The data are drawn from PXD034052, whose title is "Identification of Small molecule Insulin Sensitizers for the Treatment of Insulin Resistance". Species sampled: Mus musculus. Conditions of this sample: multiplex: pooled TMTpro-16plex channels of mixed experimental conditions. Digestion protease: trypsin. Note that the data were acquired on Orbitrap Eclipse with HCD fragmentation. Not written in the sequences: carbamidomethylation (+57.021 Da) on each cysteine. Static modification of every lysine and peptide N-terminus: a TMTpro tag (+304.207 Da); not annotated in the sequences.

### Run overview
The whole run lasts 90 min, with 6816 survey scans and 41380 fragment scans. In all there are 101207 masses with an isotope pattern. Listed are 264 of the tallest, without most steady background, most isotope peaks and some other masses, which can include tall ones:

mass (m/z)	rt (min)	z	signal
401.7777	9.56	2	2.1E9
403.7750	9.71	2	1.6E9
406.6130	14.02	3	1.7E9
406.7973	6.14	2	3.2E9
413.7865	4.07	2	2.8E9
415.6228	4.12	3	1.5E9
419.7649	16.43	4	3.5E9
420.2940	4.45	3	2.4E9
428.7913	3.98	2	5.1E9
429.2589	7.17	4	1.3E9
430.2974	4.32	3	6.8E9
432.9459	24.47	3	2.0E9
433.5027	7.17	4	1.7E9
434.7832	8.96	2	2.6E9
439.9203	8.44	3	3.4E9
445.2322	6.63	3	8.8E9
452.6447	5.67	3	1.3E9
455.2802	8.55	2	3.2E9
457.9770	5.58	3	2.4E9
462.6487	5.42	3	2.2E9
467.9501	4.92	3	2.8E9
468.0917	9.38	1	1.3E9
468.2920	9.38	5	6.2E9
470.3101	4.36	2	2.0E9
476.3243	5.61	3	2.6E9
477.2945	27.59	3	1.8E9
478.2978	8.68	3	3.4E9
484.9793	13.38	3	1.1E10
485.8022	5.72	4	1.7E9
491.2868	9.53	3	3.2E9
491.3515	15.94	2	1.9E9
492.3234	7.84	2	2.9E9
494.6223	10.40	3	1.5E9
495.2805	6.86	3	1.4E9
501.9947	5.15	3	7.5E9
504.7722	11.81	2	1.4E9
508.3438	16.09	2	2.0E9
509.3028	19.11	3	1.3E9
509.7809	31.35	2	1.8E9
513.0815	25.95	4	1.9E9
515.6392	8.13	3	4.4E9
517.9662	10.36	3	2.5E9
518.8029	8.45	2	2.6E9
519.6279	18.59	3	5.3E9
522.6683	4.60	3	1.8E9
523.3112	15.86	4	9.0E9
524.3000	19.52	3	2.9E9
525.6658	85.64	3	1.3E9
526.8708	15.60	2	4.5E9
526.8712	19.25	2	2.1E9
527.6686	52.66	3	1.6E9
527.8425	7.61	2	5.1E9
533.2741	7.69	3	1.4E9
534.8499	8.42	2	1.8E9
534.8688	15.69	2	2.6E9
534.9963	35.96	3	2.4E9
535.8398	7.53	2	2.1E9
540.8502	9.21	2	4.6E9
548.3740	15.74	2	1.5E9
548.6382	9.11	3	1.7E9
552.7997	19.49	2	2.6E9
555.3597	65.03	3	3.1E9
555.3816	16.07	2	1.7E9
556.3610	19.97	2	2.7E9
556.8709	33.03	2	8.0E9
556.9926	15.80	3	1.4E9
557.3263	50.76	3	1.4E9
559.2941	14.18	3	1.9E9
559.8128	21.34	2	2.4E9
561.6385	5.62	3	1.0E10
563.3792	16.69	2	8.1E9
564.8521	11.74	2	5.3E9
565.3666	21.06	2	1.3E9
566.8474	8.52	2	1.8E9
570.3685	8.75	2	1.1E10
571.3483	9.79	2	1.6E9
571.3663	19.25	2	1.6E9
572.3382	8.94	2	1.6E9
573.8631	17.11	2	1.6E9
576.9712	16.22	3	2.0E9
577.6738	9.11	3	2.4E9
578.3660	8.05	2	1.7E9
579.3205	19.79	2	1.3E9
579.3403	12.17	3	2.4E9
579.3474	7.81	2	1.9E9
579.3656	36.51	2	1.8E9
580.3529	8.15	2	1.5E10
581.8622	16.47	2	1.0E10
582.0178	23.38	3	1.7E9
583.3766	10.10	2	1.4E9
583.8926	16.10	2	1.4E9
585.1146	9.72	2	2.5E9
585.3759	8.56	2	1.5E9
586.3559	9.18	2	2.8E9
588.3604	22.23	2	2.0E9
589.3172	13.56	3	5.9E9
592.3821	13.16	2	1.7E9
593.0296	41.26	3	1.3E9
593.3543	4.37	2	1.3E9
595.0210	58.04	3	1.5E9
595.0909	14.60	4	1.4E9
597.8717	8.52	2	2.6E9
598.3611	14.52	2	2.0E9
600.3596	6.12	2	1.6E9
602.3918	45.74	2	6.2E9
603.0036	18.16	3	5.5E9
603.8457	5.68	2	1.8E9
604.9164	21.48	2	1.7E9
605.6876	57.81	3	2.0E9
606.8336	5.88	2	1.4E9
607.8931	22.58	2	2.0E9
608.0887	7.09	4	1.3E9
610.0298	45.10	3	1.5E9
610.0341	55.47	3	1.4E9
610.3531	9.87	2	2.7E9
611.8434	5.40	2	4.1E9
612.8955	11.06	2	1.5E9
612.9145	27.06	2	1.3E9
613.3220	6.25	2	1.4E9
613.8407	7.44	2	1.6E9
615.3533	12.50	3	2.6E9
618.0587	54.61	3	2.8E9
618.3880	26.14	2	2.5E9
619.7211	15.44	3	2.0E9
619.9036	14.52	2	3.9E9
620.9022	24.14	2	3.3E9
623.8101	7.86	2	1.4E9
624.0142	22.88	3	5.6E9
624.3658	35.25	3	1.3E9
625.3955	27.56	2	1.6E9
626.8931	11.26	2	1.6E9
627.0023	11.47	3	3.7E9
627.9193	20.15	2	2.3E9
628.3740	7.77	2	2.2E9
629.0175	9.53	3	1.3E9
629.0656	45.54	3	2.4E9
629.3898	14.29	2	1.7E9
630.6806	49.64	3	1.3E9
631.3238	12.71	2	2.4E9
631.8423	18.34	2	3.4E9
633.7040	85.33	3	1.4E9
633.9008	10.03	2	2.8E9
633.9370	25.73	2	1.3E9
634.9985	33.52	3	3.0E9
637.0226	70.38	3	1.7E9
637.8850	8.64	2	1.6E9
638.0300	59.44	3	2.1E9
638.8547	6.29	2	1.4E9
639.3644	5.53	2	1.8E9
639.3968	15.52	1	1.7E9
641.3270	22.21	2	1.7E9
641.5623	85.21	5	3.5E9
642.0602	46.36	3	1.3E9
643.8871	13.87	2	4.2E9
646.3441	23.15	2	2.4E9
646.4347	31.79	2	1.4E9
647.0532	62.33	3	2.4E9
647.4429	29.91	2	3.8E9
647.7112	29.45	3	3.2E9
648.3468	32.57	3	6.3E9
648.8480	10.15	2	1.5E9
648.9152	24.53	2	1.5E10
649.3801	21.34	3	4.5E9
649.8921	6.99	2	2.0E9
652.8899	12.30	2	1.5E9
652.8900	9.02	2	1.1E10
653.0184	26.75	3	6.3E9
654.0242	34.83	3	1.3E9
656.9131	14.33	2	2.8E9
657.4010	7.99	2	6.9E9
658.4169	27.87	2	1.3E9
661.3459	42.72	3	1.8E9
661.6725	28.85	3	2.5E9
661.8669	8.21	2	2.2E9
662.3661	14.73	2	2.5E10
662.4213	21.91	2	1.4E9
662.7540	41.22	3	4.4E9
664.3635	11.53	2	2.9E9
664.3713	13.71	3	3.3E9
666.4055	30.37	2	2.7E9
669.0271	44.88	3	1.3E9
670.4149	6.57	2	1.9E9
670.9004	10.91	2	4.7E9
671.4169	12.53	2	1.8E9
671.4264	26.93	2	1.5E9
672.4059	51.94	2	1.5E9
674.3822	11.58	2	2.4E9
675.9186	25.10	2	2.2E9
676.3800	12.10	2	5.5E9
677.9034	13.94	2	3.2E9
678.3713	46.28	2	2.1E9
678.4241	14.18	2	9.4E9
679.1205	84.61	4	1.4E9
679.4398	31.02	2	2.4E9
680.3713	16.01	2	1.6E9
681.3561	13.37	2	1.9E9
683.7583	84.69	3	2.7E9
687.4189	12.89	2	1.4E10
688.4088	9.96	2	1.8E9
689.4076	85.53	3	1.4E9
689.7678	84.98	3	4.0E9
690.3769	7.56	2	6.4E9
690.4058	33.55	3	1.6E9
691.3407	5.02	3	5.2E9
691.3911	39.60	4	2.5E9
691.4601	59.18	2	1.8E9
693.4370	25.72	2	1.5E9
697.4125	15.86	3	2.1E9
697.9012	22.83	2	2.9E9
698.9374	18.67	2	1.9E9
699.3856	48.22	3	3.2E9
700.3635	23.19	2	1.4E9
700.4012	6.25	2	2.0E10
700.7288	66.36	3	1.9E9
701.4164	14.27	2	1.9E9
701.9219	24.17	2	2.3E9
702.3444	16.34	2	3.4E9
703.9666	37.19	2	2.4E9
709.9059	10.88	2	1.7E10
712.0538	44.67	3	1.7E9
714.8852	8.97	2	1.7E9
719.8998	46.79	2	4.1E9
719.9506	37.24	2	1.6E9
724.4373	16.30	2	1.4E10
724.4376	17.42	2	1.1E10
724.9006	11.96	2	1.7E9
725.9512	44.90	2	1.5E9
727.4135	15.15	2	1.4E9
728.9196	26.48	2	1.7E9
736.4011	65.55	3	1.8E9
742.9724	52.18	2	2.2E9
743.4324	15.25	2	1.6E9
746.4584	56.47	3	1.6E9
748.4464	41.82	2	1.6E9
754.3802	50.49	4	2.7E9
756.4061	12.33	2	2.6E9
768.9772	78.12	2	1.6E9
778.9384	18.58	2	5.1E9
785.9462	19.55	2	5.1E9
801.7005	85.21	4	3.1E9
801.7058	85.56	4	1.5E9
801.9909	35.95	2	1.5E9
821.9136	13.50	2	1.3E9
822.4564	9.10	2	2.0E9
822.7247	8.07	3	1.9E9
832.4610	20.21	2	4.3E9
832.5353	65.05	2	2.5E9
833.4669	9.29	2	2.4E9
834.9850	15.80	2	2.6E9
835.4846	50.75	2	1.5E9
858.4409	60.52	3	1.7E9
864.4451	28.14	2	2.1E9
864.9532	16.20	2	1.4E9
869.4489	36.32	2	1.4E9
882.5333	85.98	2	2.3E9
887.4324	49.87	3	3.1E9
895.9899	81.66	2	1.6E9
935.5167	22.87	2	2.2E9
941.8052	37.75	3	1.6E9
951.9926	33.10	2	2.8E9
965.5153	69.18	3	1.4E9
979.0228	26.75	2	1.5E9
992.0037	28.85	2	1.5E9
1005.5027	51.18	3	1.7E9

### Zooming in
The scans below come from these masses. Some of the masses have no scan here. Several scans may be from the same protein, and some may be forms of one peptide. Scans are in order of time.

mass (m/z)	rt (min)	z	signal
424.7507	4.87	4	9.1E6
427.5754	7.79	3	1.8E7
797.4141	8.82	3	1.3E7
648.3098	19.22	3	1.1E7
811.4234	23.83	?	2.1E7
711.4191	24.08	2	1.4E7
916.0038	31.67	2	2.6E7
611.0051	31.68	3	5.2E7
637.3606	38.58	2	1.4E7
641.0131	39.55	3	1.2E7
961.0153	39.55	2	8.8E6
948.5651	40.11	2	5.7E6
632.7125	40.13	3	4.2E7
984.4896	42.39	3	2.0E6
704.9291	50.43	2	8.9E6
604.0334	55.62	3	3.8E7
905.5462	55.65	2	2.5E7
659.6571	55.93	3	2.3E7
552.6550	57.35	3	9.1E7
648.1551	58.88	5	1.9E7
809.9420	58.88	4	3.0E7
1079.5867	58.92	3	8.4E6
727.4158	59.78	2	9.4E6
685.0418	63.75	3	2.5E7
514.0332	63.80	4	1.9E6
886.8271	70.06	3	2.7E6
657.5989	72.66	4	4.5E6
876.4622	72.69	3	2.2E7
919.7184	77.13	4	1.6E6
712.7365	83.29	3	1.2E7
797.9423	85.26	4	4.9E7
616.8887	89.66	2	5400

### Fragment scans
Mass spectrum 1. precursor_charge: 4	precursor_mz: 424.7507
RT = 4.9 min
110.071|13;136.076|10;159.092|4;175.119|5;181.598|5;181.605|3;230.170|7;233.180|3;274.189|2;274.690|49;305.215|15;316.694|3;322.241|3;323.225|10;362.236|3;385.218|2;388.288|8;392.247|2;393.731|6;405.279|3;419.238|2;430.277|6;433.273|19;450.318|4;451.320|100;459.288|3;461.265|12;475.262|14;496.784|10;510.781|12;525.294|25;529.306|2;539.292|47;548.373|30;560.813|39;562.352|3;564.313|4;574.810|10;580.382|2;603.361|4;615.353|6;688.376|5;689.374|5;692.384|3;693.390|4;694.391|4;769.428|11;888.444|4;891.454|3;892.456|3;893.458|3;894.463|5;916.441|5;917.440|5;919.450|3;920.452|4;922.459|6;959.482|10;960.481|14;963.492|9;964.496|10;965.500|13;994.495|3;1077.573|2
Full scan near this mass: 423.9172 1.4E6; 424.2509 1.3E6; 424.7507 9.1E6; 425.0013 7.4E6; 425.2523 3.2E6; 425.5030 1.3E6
Interpretation: GNRPGYAGAPK [almost certain]
Source protein: Lupus La protein homolog (Ssb, P32067)
Identified fragments: 136.076 is Imm-Y; 274.690 is y2 2+; 305.215 is intact tag; 316.694 is b3 2+; 362.236 is b1; 385.218 is b5-NH3 2+; 393.731 is b5 2+; 451.320 is y1; 475.262 is b6 2+; 510.781 is b7 2+; 539.292 is b8 2+; 548.373 is y2; 574.810 is b9 2+; 615.353 is b3-NH3; 769.428 is b5-NH3; 1077.573 is b8

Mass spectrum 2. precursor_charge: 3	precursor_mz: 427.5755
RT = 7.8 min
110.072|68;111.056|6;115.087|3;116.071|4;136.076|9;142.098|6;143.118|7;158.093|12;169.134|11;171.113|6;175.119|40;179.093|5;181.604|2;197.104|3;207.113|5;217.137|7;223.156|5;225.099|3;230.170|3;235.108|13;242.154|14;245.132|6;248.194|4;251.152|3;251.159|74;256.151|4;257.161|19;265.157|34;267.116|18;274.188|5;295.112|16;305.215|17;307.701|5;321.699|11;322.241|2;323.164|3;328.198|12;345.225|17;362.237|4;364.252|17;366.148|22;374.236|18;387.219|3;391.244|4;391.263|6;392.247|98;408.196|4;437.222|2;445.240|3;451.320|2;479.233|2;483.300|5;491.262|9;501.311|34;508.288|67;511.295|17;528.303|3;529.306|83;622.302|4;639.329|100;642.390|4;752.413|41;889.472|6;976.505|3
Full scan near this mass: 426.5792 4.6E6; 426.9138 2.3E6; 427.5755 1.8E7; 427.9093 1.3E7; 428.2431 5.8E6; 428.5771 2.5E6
Interpretation: SHLMYAVR [almost certain]
Source protein: TSC22 domain family protein 1 (Tsc22d1, P62500) (or a close relative)
Identified fragments: 110.072 is Imm-H; 136.076 is Imm-Y; 143.118 is internal-AV-CO; 158.093 is y1-NH3; 171.113 is internal-AV; 175.119 is y1; 207.113 is internal-YA-CO; 217.137 is internal-LM-CO; 223.156 is internal-HL-CO; 235.108 is internal-YA; 245.132 is internal-LM; 251.152 is internal-HL; 256.151 is b2-H2O 2+; 257.161 is y2-NH3; 265.157 is b2 2+; 267.116 is internal-MY-CO; 274.188 is y2; 295.112 is internal-MY; 305.215 is intact tag; 321.699 is b3 2+; 328.198 is y3-NH3; 345.225 is y3; 364.252 is a1; 366.148 is internal-MYA; 387.219 is b4 2+; 392.247 is b1; 408.196 is internal-LMY; 445.240 is y7 2+; 479.233 is internal-LMYA; 491.262 is y4-NH3; 501.311 is a2; 508.288 is y4; 511.295 is b2-H2O; 529.306 is b2; 622.302 is y5-NH3; 639.329 is y5; 642.390 is b3; 752.413 is y6; 889.472 is y7

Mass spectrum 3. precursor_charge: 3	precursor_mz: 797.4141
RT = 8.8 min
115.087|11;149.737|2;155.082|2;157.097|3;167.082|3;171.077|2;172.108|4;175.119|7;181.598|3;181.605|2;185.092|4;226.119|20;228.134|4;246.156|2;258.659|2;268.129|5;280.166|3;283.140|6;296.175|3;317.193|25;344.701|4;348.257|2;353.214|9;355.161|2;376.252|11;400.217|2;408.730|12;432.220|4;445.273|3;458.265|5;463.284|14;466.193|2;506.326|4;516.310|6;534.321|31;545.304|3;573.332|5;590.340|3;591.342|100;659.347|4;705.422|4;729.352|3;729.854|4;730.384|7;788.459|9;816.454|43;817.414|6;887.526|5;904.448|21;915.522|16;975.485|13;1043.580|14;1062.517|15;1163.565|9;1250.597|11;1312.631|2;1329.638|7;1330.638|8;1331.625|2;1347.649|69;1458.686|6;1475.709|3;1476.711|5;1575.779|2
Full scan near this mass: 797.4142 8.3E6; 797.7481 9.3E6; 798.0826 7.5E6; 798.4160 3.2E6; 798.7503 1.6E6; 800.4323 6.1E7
Interpretation: ASAGPQVQPSTSASSANLDAAR [almost certain]
Source protein: Zinc finger protein 830 (Znf830, Q8R1N0)
Identified fragments: 155.082 is internal-GP; 157.097 is internal-PS-CO; 167.082 is internal-PS-H2O; 175.119 is y1; 185.092 is internal-PS; 226.119 is internal-PQ; 228.134 is internal-QV; 246.156 is y2; 283.140 is internal-GPQ; 317.193 is y3; 348.257 is a1; 376.252 is b1; 432.220 is y4; 445.273 is b2-H2O; 463.284 is b2; 506.326 is a3; 516.310 is b3-H2O; 534.321 is b3; 545.304 is y5; 573.332 is b4-H2O; 591.342 is b4; 659.347 is y6; 729.352 is y15-H2O 2+; 729.854 is y15-H2O 2+ 13C; 730.384 is y7; 788.459 is a6; 816.454 is b6; 817.414 is y8; 887.526 is a7; 904.448 is y9; 915.522 is b7; 975.485 is y10; 1043.580 is b8; 1062.517 is y11; 1163.565 is y12; 1250.597 is y13; 1329.638 is y14-H2O; 1330.638 is y14-H2O 13C; 1347.649 is y14; 1458.686 is y15-NH3; 1475.709 is y15; 1476.711 is y15 13C

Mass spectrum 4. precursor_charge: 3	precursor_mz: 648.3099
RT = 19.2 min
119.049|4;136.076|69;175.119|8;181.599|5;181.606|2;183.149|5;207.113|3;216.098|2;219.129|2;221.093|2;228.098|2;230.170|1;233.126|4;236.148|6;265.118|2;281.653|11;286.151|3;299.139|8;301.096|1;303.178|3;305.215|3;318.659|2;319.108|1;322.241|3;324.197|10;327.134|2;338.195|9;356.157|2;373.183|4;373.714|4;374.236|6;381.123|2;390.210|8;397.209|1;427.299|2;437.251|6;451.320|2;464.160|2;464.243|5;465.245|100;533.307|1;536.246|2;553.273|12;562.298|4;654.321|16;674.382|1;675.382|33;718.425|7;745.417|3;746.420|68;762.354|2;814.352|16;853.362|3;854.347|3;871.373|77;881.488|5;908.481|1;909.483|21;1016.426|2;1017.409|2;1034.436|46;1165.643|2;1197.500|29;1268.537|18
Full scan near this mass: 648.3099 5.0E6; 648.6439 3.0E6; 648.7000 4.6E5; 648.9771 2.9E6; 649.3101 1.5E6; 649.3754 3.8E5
Interpretation: CPLAYYGCTYSQR [almost certain]
Source protein: F-box only protein 30 (Fbxo30, Q8BJL1)
Identified fragments: 136.076 is Imm-Y; 175.119 is y1; 216.098 is internal-SQ; 221.093 is internal-YG; 265.118 is internal-TY; 286.151 is y2-NH3; 299.139 is internal-YY-CO; 301.096 is internal-GCT-H2O; 303.178 is y2; 305.215 is intact tag; 318.659 is y5-H2O 2+; 319.108 is internal-GCT; 327.134 is internal-YY; 373.183 is y3-NH3; 381.123 is internal-YGC; 390.210 is y3; 437.251 is a1; 465.245 is b1; 536.246 is y4-NH3; 553.273 is y4; 562.298 is b2; 654.321 is y5; 675.382 is b3; 718.425 is a4; 746.420 is b4; 814.352 is y6; 853.362 is y7-H2O; 854.347 is y7-NH3; 871.373 is y7; 881.488 is a5; 909.483 is b5; 1016.426 is y8-H2O; 1017.409 is y8-NH3; 1034.436 is y8; 1197.500 is y9; 1268.537 is y10

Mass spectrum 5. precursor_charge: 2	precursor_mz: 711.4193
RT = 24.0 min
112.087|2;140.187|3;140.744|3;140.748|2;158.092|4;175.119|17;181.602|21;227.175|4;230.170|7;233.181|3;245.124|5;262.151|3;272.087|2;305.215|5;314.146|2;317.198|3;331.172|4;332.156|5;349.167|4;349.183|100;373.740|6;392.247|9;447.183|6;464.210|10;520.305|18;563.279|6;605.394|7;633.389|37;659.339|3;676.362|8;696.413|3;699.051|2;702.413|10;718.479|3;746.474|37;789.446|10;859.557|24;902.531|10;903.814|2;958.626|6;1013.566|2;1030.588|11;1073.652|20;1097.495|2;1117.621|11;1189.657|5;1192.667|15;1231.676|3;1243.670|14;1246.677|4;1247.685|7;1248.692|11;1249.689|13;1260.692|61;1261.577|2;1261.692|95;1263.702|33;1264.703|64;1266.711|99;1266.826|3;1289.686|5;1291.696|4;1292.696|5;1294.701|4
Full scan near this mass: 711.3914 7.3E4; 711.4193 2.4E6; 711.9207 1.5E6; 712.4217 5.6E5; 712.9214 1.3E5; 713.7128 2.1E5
Interpretation: SQLLLVDSSR [almost certain]
Source protein: TRAF family member-associated NF-kappa-B activator (Tank, P70347)
Identified fragments: 112.087 is Imm-R-NH3; 158.092 is y1-NH3; 175.119 is y1; 227.175 is internal-LL; 245.124 is y2-NH3; 262.151 is y2; 305.215 is intact tag; 331.172 is y3-H2O; 332.156 is y3-NH3; 349.183 is y3; 392.247 is b1; 447.183 is y4-NH3; 464.210 is y4; 520.305 is b2; 563.279 is y5; 605.394 is a3; 633.389 is b3; 659.339 is y6-NH3; 676.362 is y6; 702.413 is prec-H2O 2+; 718.479 is a4; 746.474 is b4; 789.446 is y7; 859.557 is b5; 902.531 is y8; 958.626 is b6; 1013.566 is y9-NH3; 1030.588 is y9; 1073.652 is b7

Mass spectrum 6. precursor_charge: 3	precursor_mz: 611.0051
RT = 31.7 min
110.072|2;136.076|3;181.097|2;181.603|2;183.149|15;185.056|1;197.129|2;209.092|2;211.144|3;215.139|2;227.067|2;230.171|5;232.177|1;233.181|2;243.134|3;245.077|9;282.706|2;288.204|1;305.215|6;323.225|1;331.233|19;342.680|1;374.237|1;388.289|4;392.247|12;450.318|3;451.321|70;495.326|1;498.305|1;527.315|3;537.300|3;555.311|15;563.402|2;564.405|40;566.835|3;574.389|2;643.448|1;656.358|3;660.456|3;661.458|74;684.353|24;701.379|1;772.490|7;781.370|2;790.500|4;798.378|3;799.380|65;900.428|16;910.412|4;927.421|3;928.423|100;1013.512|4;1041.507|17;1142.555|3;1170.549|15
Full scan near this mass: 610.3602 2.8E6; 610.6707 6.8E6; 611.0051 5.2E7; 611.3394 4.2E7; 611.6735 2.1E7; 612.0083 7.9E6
Interpretation: SYEDELEPLK [almost certain]
Source protein: DNA repair protein RAD50 (Rad50, P70388)
Identified fragments: 136.076 is Imm-Y; 183.149 is internal-PL-CO; 211.144 is internal-PL; 215.139 is internal-EL-CO; 227.067 is internal-ED-H2O; 243.134 is internal-EL; 245.077 is internal-ED; 282.706 is y2 2+; 305.215 is intact tag; 331.233 is y3 2+; 392.247 is b1; 451.321 is y1; 527.315 is a2; 537.300 is b2-H2O; 555.311 is b2; 564.405 is y2; 643.448 is y3-H2O; 656.358 is a3; 661.458 is y3; 684.353 is b3; 772.490 is y4-H2O; 781.370 is b4-H2O; 790.500 is y4; 799.380 is b4; 900.428 is a5; 910.412 is b5-H2O; 928.423 is b5; 1013.512 is a6; 1041.507 is b6; 1142.555 is a7; 1170.549 is b7

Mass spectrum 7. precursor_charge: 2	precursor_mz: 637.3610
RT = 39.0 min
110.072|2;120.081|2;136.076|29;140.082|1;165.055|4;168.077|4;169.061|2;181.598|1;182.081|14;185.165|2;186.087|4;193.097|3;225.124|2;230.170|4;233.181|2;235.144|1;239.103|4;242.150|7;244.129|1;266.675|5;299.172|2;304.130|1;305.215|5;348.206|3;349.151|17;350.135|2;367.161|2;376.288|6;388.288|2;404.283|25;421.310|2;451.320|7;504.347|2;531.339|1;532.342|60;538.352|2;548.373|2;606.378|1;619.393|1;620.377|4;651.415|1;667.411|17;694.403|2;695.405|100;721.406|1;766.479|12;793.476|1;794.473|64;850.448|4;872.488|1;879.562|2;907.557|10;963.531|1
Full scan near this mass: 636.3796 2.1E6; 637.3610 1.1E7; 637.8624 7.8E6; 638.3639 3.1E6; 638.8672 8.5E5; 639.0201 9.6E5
Interpretation: VQYVIQGY [almost certain]
Source protein: BRISC and BRCA1-A complex member 2 (Babam2, Q8K3W0)
Identified fragments: 136.076 is Imm-Y; 182.081 is y1; 186.087 is internal-QG; 239.103 is y2; 242.150 is internal-IQ; 299.172 is internal-IQG; 305.215 is intact tag; 349.151 is y3-H2O; 350.135 is y3-NH3; 367.161 is y3; 376.288 is a1; 404.283 is b1; 504.347 is a2; 532.342 is b2; 667.411 is a3; 695.405 is b3; 766.479 is a4; 794.473 is b4; 879.562 is a5; 907.557 is b5

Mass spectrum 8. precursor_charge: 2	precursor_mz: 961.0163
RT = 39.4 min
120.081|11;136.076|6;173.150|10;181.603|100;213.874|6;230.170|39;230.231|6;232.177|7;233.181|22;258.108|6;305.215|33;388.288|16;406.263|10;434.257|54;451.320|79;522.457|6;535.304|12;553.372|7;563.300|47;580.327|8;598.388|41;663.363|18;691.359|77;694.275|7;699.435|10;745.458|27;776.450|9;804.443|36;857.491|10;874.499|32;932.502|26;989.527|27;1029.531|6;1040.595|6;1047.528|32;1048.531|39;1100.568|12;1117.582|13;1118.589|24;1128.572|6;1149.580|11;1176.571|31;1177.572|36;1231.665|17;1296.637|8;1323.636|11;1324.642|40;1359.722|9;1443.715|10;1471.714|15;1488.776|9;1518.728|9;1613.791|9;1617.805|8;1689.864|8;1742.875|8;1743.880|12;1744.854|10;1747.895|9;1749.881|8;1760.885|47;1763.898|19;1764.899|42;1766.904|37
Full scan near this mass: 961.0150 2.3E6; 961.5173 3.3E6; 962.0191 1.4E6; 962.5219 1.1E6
Interpretation: EEQIQDEFFK [almost certain]
Source protein: Damage-control phosphatase ARMT1 (Armt1, A6H630)
Identified fragments: 120.081 is Imm-F; 258.108 is internal-EQ; 305.215 is intact tag; 406.263 is a1; 434.257 is b1; 451.320 is y1; 535.304 is a2; 563.300 is b2; 598.388 is y2; 663.363 is a3; 691.359 is b3; 745.458 is y3; 776.450 is a4; 804.443 is b4; 874.499 is y4; 932.502 is b5; 989.527 is y5; 1047.528 is b6; 1048.531 is b6 13C; 1100.568 is y6-NH3; 1117.582 is y6; 1176.571 is b7; 1177.572 is b7 13C; 1323.636 is b8

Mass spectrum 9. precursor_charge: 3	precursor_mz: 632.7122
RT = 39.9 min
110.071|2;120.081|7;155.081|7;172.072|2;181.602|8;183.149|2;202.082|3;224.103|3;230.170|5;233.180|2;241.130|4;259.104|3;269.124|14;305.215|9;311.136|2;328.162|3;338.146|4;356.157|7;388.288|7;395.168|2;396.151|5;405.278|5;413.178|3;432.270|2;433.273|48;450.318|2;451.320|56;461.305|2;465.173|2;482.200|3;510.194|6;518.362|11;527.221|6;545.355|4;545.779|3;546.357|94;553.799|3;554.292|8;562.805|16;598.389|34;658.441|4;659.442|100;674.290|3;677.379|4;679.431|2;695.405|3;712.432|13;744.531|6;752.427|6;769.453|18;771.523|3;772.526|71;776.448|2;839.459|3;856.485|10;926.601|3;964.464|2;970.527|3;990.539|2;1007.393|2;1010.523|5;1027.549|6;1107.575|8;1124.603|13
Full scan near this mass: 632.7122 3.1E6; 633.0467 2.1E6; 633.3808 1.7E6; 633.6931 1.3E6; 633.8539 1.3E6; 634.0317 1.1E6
Interpretation: QLILPGNSGNFK [almost certain]
Source protein: SLAIN motif-containing protein 2 (Slain2, Q8CI08)
Identified fragments: 120.081 is Imm-F; 155.081 is internal-PG; 172.072 is internal-GN; 202.082 is internal-NS; 259.104 is internal-GNS; 269.124 is internal-PGN; 305.215 is intact tag; 356.157 is internal-PGNS; 405.278 is a1; 413.178 is internal-PGNSG; 433.273 is b1; 451.320 is y1; 518.362 is a2; 527.221 is internal-PGNSGN; 546.357 is b2; 553.799 is y8-H2O 2+; 554.292 is y8-NH3 2+; 562.805 is y8 2+; 598.389 is y2; 659.442 is b3; 695.405 is y3-NH3; 712.432 is y3; 744.531 is a4; 752.427 is y4-NH3; 769.453 is y4; 772.526 is b4; 839.459 is y5-NH3; 856.485 is y5; 926.601 is b6; 970.527 is y6; 1010.523 is y7-NH3; 1027.549 is y7; 1107.575 is y8-NH3; 1124.603 is y8

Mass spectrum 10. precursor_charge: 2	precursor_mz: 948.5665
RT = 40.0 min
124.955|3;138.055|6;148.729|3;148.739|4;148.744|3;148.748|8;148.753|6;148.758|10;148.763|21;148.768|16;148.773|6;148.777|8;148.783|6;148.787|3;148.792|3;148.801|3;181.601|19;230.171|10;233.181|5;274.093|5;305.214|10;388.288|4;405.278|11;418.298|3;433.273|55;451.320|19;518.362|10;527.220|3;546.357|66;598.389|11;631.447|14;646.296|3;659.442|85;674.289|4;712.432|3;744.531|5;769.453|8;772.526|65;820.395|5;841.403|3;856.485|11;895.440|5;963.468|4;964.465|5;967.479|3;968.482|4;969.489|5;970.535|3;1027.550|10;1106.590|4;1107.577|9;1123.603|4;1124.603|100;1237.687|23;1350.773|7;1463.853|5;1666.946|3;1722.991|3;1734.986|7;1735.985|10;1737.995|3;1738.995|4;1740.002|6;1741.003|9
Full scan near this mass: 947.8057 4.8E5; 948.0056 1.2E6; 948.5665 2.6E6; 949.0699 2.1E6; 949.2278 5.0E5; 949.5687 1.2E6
The same neutral mass as scan 9, in a different charge state and at about the same time. Shared peaks include scan 9's y1, y2, y3, y4, y5, y6, y7 and y8.
Interpretation: QLILPGNSGNFK [almost certain]
Source protein: SLAIN motif-containing protein 2 (Slain2, Q8CI08)
Identified fragments: 305.214 is intact tag; 405.278 is a1; 433.273 is b1; 451.320 is y1; 518.362 is a2; 527.220 is internal-PGNSGN; 546.357 is b2; 598.389 is y2; 631.447 is a3; 659.442 is b3; 712.432 is y3; 744.531 is a4; 769.453 is y4; 772.526 is b4; 856.485 is y5; 970.535 is y6; 1027.550 is y7; 1106.590 is y8-H2O; 1107.577 is y8-NH3; 1124.603 is y8; 1237.687 is y9; 1350.773 is y10; 1463.853 is y11

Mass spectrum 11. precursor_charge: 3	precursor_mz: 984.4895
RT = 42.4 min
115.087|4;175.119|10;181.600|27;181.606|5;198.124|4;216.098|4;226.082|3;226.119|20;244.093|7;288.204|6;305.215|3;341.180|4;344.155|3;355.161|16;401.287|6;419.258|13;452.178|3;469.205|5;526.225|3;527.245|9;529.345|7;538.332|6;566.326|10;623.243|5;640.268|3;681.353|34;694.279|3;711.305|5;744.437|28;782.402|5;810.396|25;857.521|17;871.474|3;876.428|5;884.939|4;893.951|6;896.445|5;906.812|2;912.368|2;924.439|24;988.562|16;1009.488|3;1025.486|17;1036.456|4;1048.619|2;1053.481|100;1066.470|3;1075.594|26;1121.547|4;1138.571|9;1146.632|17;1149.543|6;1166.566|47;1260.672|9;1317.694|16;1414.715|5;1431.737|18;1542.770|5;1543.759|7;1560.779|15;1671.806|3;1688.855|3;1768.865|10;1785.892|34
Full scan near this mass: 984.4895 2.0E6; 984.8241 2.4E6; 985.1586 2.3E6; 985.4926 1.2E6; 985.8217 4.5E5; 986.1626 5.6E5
Interpretation: NFDENEIPQENGNASMISQQIIR [almost certain]
Source protein: Vasculin (Gpbp1, Q6NXH3)
Identified fragments: 175.119 is y1; 198.124 is internal-PQ-CO; 216.098 is internal-SQ; 226.082 is internal-EN-H2O; 226.119 is internal-PQ; 244.093 is internal-EN; 288.204 is y2; 305.215 is intact tag; 344.155 is internal-SQQ; 355.161 is internal-PQE; 401.287 is y3; 419.258 is b1; 469.205 is internal-PQEN; 526.225 is internal-PQENG; 529.345 is y4; 538.332 is a2; 566.326 is b2; 640.268 is internal-PQENGN; 681.353 is b3; 744.437 is y6; 782.402 is a4; 810.396 is b4; 857.521 is y7; 884.939 is y16-NH3 2+; 896.445 is a5; 924.439 is b5; 988.562 is y8; 1025.486 is a6; 1036.456 is b6-NH3; 1053.481 is b6; 1075.594 is y9; 1138.571 is a7; 1146.632 is y10; 1149.543 is b7-NH3; 1166.566 is b7; 1260.672 is y11; 1317.694 is y12; 1414.715 is y13-NH3; 1431.737 is y13; 1542.770 is y14-H2O; 1543.759 is y14-NH3; 1560.779 is y14; 1671.806 is y15-NH3; 1768.865 is y16-NH3; 1785.892 is y16

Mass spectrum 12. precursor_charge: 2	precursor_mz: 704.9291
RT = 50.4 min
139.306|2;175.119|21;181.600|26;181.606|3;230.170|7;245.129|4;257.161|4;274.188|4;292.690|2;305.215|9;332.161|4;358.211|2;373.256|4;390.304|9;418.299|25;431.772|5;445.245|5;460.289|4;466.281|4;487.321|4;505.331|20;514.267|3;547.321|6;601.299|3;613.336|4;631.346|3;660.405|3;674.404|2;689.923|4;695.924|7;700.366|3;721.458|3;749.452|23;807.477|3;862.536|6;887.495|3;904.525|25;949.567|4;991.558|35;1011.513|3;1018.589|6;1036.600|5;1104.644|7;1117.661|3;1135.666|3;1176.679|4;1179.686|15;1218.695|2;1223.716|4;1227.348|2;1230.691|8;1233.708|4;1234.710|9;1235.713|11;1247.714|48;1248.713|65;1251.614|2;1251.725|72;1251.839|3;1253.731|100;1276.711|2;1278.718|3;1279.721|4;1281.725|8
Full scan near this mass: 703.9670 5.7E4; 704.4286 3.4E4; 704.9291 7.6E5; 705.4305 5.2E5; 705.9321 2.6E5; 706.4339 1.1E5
Interpretation: LSPFISSVVR [almost certain]
Source protein: BRISC and BRCA1-A complex member 2 (Babam2, Q8K3W0)
Identified fragments: 175.119 is y1; 257.161 is y2-NH3; 274.188 is y2; 305.215 is intact tag; 332.161 is internal-SPF; 358.211 is internal-PFI; 373.256 is y3; 390.304 is a1; 418.299 is b1; 445.245 is internal-SPFI; 460.289 is y4; 487.321 is b2-H2O; 505.331 is b2; 547.321 is y5; 631.346 is internal-PFISSV; 660.405 is y6; 695.924 is prec-H2O 2+; 721.458 is a4; 749.452 is b4; 807.477 is y7; 862.536 is b5; 887.495 is y8-NH3; 904.525 is y8; 949.567 is b6; 991.558 is y9; 1018.589 is b7-H2O; 1036.600 is b7; 1117.661 is b8-H2O; 1135.666 is b8

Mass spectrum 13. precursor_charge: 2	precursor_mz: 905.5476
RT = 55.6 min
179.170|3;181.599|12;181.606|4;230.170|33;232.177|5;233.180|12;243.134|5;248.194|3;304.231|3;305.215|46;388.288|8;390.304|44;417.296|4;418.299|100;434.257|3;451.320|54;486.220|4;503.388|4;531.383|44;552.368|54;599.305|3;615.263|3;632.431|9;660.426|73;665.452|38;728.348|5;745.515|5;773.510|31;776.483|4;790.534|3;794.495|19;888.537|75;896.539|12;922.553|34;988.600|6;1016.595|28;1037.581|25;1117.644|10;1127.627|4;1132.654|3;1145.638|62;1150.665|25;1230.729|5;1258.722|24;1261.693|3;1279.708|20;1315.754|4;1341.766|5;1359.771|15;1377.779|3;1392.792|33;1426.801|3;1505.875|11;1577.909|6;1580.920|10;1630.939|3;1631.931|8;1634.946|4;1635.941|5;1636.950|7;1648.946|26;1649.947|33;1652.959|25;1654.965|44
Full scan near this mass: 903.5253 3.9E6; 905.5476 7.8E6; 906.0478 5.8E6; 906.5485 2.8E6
Interpretation: ILELDQELTK [almost certain]
Source protein: DNA repair protein RAD50 (Rad50, P70388)
Identified fragments: 243.134 is internal-LE; 305.215 is intact tag; 390.304 is a1; 418.299 is b1; 451.320 is y1; 486.220 is internal-ELDQ; 503.388 is a2; 531.383 is b2; 552.368 is y2; 632.431 is a3; 660.426 is b3; 665.452 is y3; 745.515 is a4; 773.510 is b4; 776.483 is y4-H2O; 794.495 is y4; 888.537 is b5; 896.539 is prec-H2O 2+; 922.553 is y5; 988.600 is a6; 1016.595 is b6; 1037.581 is y6; 1117.644 is a7; 1127.627 is b7-H2O; 1132.654 is y7-H2O; 1145.638 is b7; 1150.665 is y7; 1230.729 is a8; 1258.722 is b8; 1261.693 is y8-H2O; 1279.708 is y8; 1341.766 is b9-H2O; 1359.771 is b9; 1392.792 is y9

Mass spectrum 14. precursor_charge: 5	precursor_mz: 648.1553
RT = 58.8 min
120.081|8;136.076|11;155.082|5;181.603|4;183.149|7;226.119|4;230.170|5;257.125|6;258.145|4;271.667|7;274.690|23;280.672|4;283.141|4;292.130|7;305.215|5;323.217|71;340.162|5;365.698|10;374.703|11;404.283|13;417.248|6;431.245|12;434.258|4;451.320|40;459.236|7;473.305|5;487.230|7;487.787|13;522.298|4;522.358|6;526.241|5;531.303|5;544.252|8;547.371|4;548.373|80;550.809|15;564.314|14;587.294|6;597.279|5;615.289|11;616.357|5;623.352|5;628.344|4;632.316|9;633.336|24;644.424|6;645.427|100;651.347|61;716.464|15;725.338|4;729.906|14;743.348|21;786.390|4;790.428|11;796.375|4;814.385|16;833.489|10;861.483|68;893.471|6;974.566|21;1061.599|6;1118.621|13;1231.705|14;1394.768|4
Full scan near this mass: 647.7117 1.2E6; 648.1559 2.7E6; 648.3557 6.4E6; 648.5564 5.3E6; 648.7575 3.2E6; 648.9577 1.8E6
Interpretation: VCSPIISGLYQGAGAPGAGGFGAQAPPK [almost certain]
Source protein: Heat shock 70 kDa protein 1B (Hspa1b, P17879)
Identified fragments: 120.081 is Imm-F; 136.076 is Imm-Y; 155.082 is internal-PG; 226.119 is internal-GAP; 257.125 is internal-QGA; 258.145 is internal-ISG; 274.690 is y2 2+; 283.141 is internal-GAPG; 292.130 is internal-YQ; 305.215 is intact tag; 323.217 is y3 2+; 340.162 is internal-PGAGG; 404.283 is b1; 451.320 is y1; 487.230 is internal-PGAGGF; 548.373 is y2; 564.314 is b2; 623.352 is a3; 633.336 is b3-H2O; 645.427 is y3; 651.347 is b3; 716.464 is y4; 729.906 is y13 2+; 833.489 is a5; 861.483 is b5; 974.566 is b6; 1061.599 is b7; 1118.621 is b8; 1231.705 is b9; 1394.768 is b10

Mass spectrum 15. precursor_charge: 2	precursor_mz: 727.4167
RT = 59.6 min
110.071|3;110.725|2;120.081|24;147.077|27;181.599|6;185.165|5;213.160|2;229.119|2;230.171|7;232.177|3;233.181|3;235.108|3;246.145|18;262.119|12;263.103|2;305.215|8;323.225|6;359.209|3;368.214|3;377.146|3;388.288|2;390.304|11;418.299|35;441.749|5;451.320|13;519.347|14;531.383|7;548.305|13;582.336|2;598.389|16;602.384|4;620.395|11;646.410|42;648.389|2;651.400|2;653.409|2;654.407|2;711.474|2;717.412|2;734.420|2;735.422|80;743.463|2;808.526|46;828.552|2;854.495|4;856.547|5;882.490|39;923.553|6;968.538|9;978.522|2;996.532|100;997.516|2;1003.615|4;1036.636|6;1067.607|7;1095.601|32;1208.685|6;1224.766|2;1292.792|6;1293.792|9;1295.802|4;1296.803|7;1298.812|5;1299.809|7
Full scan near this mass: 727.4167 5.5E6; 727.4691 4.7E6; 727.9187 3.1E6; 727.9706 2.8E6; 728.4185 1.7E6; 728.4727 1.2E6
Interpretation: LTTDFNVIVQ [almost certain]
Source protein: Lupus La protein homolog (Ssb, P32067)
Identified fragments: 120.081 is Imm-F; 147.077 is y1; 185.165 is internal-VI-CO; 213.160 is internal-VI; 229.119 is y2-NH3; 235.108 is internal-DF-CO; 246.145 is y2; 262.119 is internal-FN; 263.103 is internal-DF; 305.215 is intact tag; 377.146 is internal-DFN; 390.304 is a1; 418.299 is b1; 519.347 is b2; 602.384 is b3-H2O; 620.395 is b3; 717.412 is b4-H2O; 735.422 is b4; 854.495 is a5; 882.490 is b5; 968.538 is a6; 978.522 is b6-H2O; 996.532 is b6; 1067.607 is a7; 1095.601 is b7; 1208.685 is b8

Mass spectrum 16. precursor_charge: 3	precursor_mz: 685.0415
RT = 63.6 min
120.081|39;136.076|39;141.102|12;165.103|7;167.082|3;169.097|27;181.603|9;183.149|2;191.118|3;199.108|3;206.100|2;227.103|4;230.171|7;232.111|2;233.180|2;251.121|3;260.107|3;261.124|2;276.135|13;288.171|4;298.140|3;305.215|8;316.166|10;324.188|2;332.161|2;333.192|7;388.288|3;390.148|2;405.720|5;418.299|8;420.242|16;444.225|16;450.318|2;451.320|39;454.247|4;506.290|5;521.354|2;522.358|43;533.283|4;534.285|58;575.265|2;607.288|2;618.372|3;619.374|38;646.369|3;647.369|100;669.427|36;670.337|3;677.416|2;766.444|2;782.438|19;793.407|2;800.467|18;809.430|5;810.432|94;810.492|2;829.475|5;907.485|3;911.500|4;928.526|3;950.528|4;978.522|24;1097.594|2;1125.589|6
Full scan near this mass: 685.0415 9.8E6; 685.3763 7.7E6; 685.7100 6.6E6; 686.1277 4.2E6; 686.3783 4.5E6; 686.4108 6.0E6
Interpretation: DNIYPAFQMFAK [almost certain]
Source protein: Solute carrier family 12, member 2 (Slc12a2, E9QM38)
Identified fragments: 120.081 is Imm-F; 136.076 is Imm-Y; 141.102 is internal-PA-CO; 169.097 is internal-PA; 232.111 is internal-QM-CO; 260.107 is internal-QM; 261.124 is internal-YP; 276.135 is internal-FQ; 305.215 is intact tag; 316.166 is internal-PAF; 332.161 is internal-YPA; 420.242 is b1; 444.225 is internal-PAFQ; 451.320 is y1; 506.290 is a2; 522.358 is y2; 534.285 is b2; 575.265 is internal-PAFQM; 619.374 is a3; 647.369 is b3; 669.427 is y3; 782.438 is a4; 793.407 is b4-NH3; 800.467 is y4; 810.432 is b4; 907.485 is b5; 911.500 is y5-NH3; 928.526 is y5; 950.528 is a6; 978.522 is b6; 1097.594 is a7; 1125.589 is b7

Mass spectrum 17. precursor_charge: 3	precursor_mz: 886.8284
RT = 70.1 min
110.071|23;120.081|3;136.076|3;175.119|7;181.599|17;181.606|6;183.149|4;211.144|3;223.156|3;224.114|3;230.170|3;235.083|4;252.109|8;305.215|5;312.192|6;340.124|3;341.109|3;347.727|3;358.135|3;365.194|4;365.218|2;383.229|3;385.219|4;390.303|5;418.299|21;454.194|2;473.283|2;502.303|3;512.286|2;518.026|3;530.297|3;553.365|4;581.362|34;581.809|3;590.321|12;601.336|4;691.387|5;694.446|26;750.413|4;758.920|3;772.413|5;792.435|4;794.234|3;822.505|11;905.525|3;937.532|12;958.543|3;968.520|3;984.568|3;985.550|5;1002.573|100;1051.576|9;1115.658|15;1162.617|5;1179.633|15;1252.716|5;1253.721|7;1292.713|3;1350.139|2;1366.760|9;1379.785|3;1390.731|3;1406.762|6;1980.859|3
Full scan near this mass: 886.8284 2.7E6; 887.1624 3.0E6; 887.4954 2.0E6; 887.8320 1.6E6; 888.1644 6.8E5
Interpretation: LYLQDNQINHIPLTAFANLR [almost certain]
Source protein: Leucine-rich repeat transmembrane protein FLRT2 (Flrt2, Q8BLU0)
Identified fragments: 110.071 is Imm-H; 120.081 is Imm-F; 136.076 is Imm-Y; 175.119 is y1; 183.149 is internal-IP-CO; 211.144 is internal-IP; 224.114 is internal-NH-CO; 252.109 is internal-NH; 305.215 is intact tag; 312.192 is internal-PLT; 358.135 is internal-QDN; 365.194 is internal-INH; 383.229 is internal-PLTA; 385.219 is y3-NH3; 390.303 is a1; 418.299 is b1; 473.283 is y4; 530.297 is internal-PLTAF; 553.365 is a2; 581.362 is b2; 601.336 is internal-PLTAFA; 691.387 is y6; 694.446 is b3; 772.413 is b10 2+; 792.435 is y7; 822.505 is b4; 905.525 is y8; 937.532 is b5; 984.568 is y9-H2O; 985.550 is y9-NH3; 1002.573 is y9; 1051.576 is b6; 1115.658 is y10; 1162.617 is b7-NH3; 1179.633 is b7; 1252.716 is y11; 1253.721 is y11 13C; 1292.713 is b8; 1366.760 is y12; 1406.762 is b9

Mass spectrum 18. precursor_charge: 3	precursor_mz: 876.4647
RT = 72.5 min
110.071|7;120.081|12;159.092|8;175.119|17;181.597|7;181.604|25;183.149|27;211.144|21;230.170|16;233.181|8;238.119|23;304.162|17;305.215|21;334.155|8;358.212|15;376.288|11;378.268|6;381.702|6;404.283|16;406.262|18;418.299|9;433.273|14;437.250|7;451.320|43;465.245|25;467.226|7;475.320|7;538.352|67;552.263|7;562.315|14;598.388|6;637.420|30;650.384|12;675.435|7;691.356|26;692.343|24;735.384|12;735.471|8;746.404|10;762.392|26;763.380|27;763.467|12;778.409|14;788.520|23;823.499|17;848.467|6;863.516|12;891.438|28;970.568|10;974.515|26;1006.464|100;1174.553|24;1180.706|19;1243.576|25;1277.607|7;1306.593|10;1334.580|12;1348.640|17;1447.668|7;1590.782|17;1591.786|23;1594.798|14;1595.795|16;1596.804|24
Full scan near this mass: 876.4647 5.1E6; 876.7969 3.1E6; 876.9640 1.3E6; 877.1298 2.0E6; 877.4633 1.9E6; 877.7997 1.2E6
Interpretation: QEEAEDPACIPIFWVSK [almost certain]
Source protein: Serine/threonine-protein kinase PLK1 (Plk1, Q07832)
Identified fragments: 120.081 is Imm-F; 159.092 is Imm-W; 183.149 is internal-IP-CO; 211.144 is internal-IP; 305.215 is intact tag; 334.155 is internal-FW; 358.212 is internal-PIF; 433.273 is b1; 451.320 is y1; 538.352 is y2; 562.315 is b2; 637.420 is y3; 691.356 is b3; 762.392 is b4; 823.499 is y4; 891.438 is b5; 970.568 is y5; 1006.464 is b6; 1174.553 is b8; 1180.706 is y7; 1306.593 is a9; 1334.580 is b9; 1447.668 is b10

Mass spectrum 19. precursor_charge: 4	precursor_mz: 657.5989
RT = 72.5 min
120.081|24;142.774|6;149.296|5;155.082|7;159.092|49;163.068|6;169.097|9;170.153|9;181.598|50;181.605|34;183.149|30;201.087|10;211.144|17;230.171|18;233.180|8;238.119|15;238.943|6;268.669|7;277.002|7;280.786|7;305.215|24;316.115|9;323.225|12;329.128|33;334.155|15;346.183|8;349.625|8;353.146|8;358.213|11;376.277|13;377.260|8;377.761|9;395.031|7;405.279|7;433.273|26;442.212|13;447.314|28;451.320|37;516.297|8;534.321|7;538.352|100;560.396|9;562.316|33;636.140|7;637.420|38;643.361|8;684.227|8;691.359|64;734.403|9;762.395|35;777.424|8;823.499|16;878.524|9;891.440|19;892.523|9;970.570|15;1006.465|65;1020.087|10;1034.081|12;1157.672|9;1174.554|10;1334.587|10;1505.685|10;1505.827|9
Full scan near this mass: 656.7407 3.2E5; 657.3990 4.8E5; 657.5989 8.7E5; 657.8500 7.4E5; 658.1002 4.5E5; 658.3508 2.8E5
Same neutral mass as scan 18, in a different charge state and at about the same time. Shared peaks include that scan's b6, b8, b9, y1, y2, y3, y4 and y5.
Interpretation: QEEAEDPACIPIFWVSK [almost certain]
Source protein: Serine/threonine-protein kinase PLK1 (Plk1, Q07832)
Identified fragments: 120.081 is Imm-F; 159.092 is Imm-W; 169.097 is internal-PA; 183.149 is internal-IP-CO; 201.087 is internal-EA; 211.144 is internal-IP; 305.215 is intact tag; 316.115 is internal-AED; 329.128 is internal-PAC; 334.155 is internal-FW; 358.213 is internal-PIF; 405.279 is a1; 433.273 is b1; 442.212 is internal-PACI; 451.320 is y1; 534.321 is a2; 538.352 is y2; 562.316 is b2; 637.420 is y3; 643.361 is internal-PIFWV; 691.359 is b3; 734.403 is a4; 762.395 is b4; 823.499 is y4; 891.440 is b5; 970.570 is y5; 1006.465 is b6; 1174.554 is b8; 1334.587 is b9

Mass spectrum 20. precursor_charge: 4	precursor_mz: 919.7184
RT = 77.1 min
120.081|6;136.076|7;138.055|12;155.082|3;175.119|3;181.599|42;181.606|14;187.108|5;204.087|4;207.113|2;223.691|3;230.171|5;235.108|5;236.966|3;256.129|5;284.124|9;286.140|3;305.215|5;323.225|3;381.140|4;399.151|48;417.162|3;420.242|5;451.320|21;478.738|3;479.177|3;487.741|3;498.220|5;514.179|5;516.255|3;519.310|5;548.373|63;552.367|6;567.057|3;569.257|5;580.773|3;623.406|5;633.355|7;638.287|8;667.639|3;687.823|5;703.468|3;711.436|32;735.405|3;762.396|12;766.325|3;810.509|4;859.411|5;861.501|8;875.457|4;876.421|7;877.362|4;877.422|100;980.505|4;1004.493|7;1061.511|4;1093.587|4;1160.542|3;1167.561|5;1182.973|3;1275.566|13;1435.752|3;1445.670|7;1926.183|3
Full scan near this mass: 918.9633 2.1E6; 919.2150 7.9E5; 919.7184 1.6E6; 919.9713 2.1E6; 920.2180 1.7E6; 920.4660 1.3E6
Interpretation: DVNEDPGEDVALLSVSFEDTEATQVYPK [highly likely]
Source protein: BRISC and BRCA1-A complex member 2 (Babam2, Q8K3W0)
Identified fragments: 120.081 is Imm-F; 136.076 is Imm-Y; 155.082 is internal-PG; 187.108 is internal-SV; 207.113 is internal-SF-CO; 235.108 is internal-SF; 284.124 is internal-PGE; 286.140 is internal-DVA; 305.215 is intact tag; 399.151 is internal-EDPG; 417.162 is internal-DTEA; 420.242 is b1; 451.320 is y1; 479.177 is internal-SFED; 498.220 is internal-PGEDV; 519.310 is b2; 548.373 is y2; 569.257 is internal-PGEDVA; 633.355 is b3; 711.436 is y3; 762.396 is b4; 810.509 is y4; 859.411 is b5-H2O; 877.422 is b5; 1160.542 is b8; 1275.566 is b9; 1445.670 is b11

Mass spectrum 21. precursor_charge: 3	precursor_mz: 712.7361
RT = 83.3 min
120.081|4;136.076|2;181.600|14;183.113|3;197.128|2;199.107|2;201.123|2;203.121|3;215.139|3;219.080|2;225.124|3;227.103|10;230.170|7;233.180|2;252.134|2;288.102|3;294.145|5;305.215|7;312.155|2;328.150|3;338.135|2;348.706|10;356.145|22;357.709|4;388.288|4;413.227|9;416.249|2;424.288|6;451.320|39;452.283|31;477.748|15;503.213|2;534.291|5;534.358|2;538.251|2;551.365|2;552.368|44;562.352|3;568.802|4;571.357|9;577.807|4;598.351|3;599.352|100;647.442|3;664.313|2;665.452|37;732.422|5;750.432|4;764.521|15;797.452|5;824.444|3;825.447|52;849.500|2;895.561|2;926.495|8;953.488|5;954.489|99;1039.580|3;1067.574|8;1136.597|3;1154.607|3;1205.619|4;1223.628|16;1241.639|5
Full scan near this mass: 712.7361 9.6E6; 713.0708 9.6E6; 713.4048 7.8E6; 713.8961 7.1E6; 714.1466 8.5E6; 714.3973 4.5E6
Interpretation: FFPEEISSMVLTK [almost certain]
Source protein: Heat shock 70 kDa protein 1B (Hspa1b, P17879) (or a close relative)
Identified fragments: 120.081 is Imm-F; 183.113 is internal-IS-H2O; 197.128 is internal-LT-H2O; 199.107 is internal-PE-CO; 201.123 is internal-IS; 215.139 is internal-LT; 219.080 is internal-SM; 227.103 is internal-PE; 305.215 is intact tag; 338.135 is internal-PEE-H2O; 356.145 is internal-PEE; 424.288 is a1; 451.320 is y1; 452.283 is b1; 503.213 is internal-FPEE; 534.358 is y2-H2O; 552.368 is y2; 571.357 is a2; 599.352 is b2; 647.442 is y3-H2O; 665.452 is y3; 764.521 is y4; 797.452 is a4; 825.447 is b4; 895.561 is y5; 926.495 is a5; 954.489 is b5; 1039.580 is a6; 1067.574 is b6; 1136.597 is b7-H2O; 1154.607 is b7; 1223.628 is b8-H2O; 1241.639 is b8

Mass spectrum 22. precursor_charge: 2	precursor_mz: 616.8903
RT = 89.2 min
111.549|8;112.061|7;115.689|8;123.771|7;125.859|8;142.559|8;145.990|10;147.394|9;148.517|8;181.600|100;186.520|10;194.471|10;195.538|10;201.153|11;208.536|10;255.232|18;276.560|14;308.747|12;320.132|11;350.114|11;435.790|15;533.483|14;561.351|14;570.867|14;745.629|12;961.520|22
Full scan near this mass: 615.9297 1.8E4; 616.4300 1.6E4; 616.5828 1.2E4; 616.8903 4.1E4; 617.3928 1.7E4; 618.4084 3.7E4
Interpretation: none found

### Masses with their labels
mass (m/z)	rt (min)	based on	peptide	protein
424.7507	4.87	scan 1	GNRPGYAGAPK	Ssb
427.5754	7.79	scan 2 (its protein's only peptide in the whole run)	SHLMYAVR	Tsc22d1 (or a close relative) (rests on one peptide)
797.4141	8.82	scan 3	ASAGPQVQPSTSASSANLDAAR	Znf830
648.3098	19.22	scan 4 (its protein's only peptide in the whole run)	CPLAYYGCTYSQR	Fbxo30 (rests on one peptide)
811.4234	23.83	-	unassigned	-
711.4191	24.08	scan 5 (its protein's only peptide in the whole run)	SQLLLVDSSR	Tank (rests on one peptide)
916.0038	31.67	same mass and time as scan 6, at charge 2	SYEDELEPLK	Rad50
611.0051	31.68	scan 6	SYEDELEPLK	Rad50
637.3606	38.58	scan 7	VQYVIQGY	Babam2
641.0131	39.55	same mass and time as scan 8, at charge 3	EEQIQDEFFK	Armt1
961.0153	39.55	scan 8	EEQIQDEFFK	Armt1
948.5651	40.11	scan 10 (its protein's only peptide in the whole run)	QLILPGNSGNFK	Slain2 (rests on one peptide)
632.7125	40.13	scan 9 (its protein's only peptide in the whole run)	QLILPGNSGNFK	Slain2 (rests on one peptide)
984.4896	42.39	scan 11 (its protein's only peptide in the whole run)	NFDENEIPQENGNASMISQQIIR	Gpbp1 (rests on one peptide)
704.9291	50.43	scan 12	LSPFISSVVR	Babam2
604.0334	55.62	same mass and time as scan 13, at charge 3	ILELDQELTK	Rad50
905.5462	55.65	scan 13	ILELDQELTK	Rad50
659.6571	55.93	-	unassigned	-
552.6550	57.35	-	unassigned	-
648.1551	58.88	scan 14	VCSPIISGLYQGAGAPGAGGFGAQAPPK	Hspa1b
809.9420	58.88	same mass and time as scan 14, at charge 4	VCSPIISGLYQGAGAPGAGGFGAQAPPK	Hspa1b
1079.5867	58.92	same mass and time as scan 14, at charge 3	VCSPIISGLYQGAGAPGAGGFGAQAPPK	Hspa1b
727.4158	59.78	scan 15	LTTDFNVIVQ	Ssb
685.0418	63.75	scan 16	DNIYPAFQMFAK	Slc12a2
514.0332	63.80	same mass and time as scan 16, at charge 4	DNIYPAFQMFAK	Slc12a2
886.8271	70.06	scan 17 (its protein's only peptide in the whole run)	LYLQDNQINHIPLTAFANLR	Flrt2 (rests on one peptide)
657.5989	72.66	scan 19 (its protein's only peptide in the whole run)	QEEAEDPACIPIFWVSK	Plk1 (rests on one peptide)
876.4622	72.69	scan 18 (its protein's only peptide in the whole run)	QEEAEDPACIPIFWVSK	Plk1 (rests on one peptide)
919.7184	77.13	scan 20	DVNEDPGEDVALLSVSFEDTEATQVYPK	Babam2
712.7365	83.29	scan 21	FFPEEISSMVLTK	Hspa1b (or a close relative)
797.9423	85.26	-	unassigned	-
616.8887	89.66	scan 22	unassigned	-

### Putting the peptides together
- Scans 1 and 15: 2 peptides of Lupus La protein homolog (Ssb, P32067). These scans cover residues 61-70 and 357-367 of its 415 residues.
- Scans 6 and 13: 2 peptides of DNA repair protein RAD50 (Rad50, P70388). These scans cover residues 243-252 and 474-483 of its 1312 residues.
- Scans 7, 12 and 20: 3 peptides of BRISC and BRCA1-A complex member 2 (Babam2, Q8K3W0). These scans cover residues 14-23, 191-218 and 261-268 of its 383 residues.
- Scans 14 and 21: 2 peptides of Heat shock 70 kDa protein 1B (Hspa1b, P17879). These scans cover residues 114-126 and 602-629 of its 642 residues. 1 of the peptides could also come from a close relative.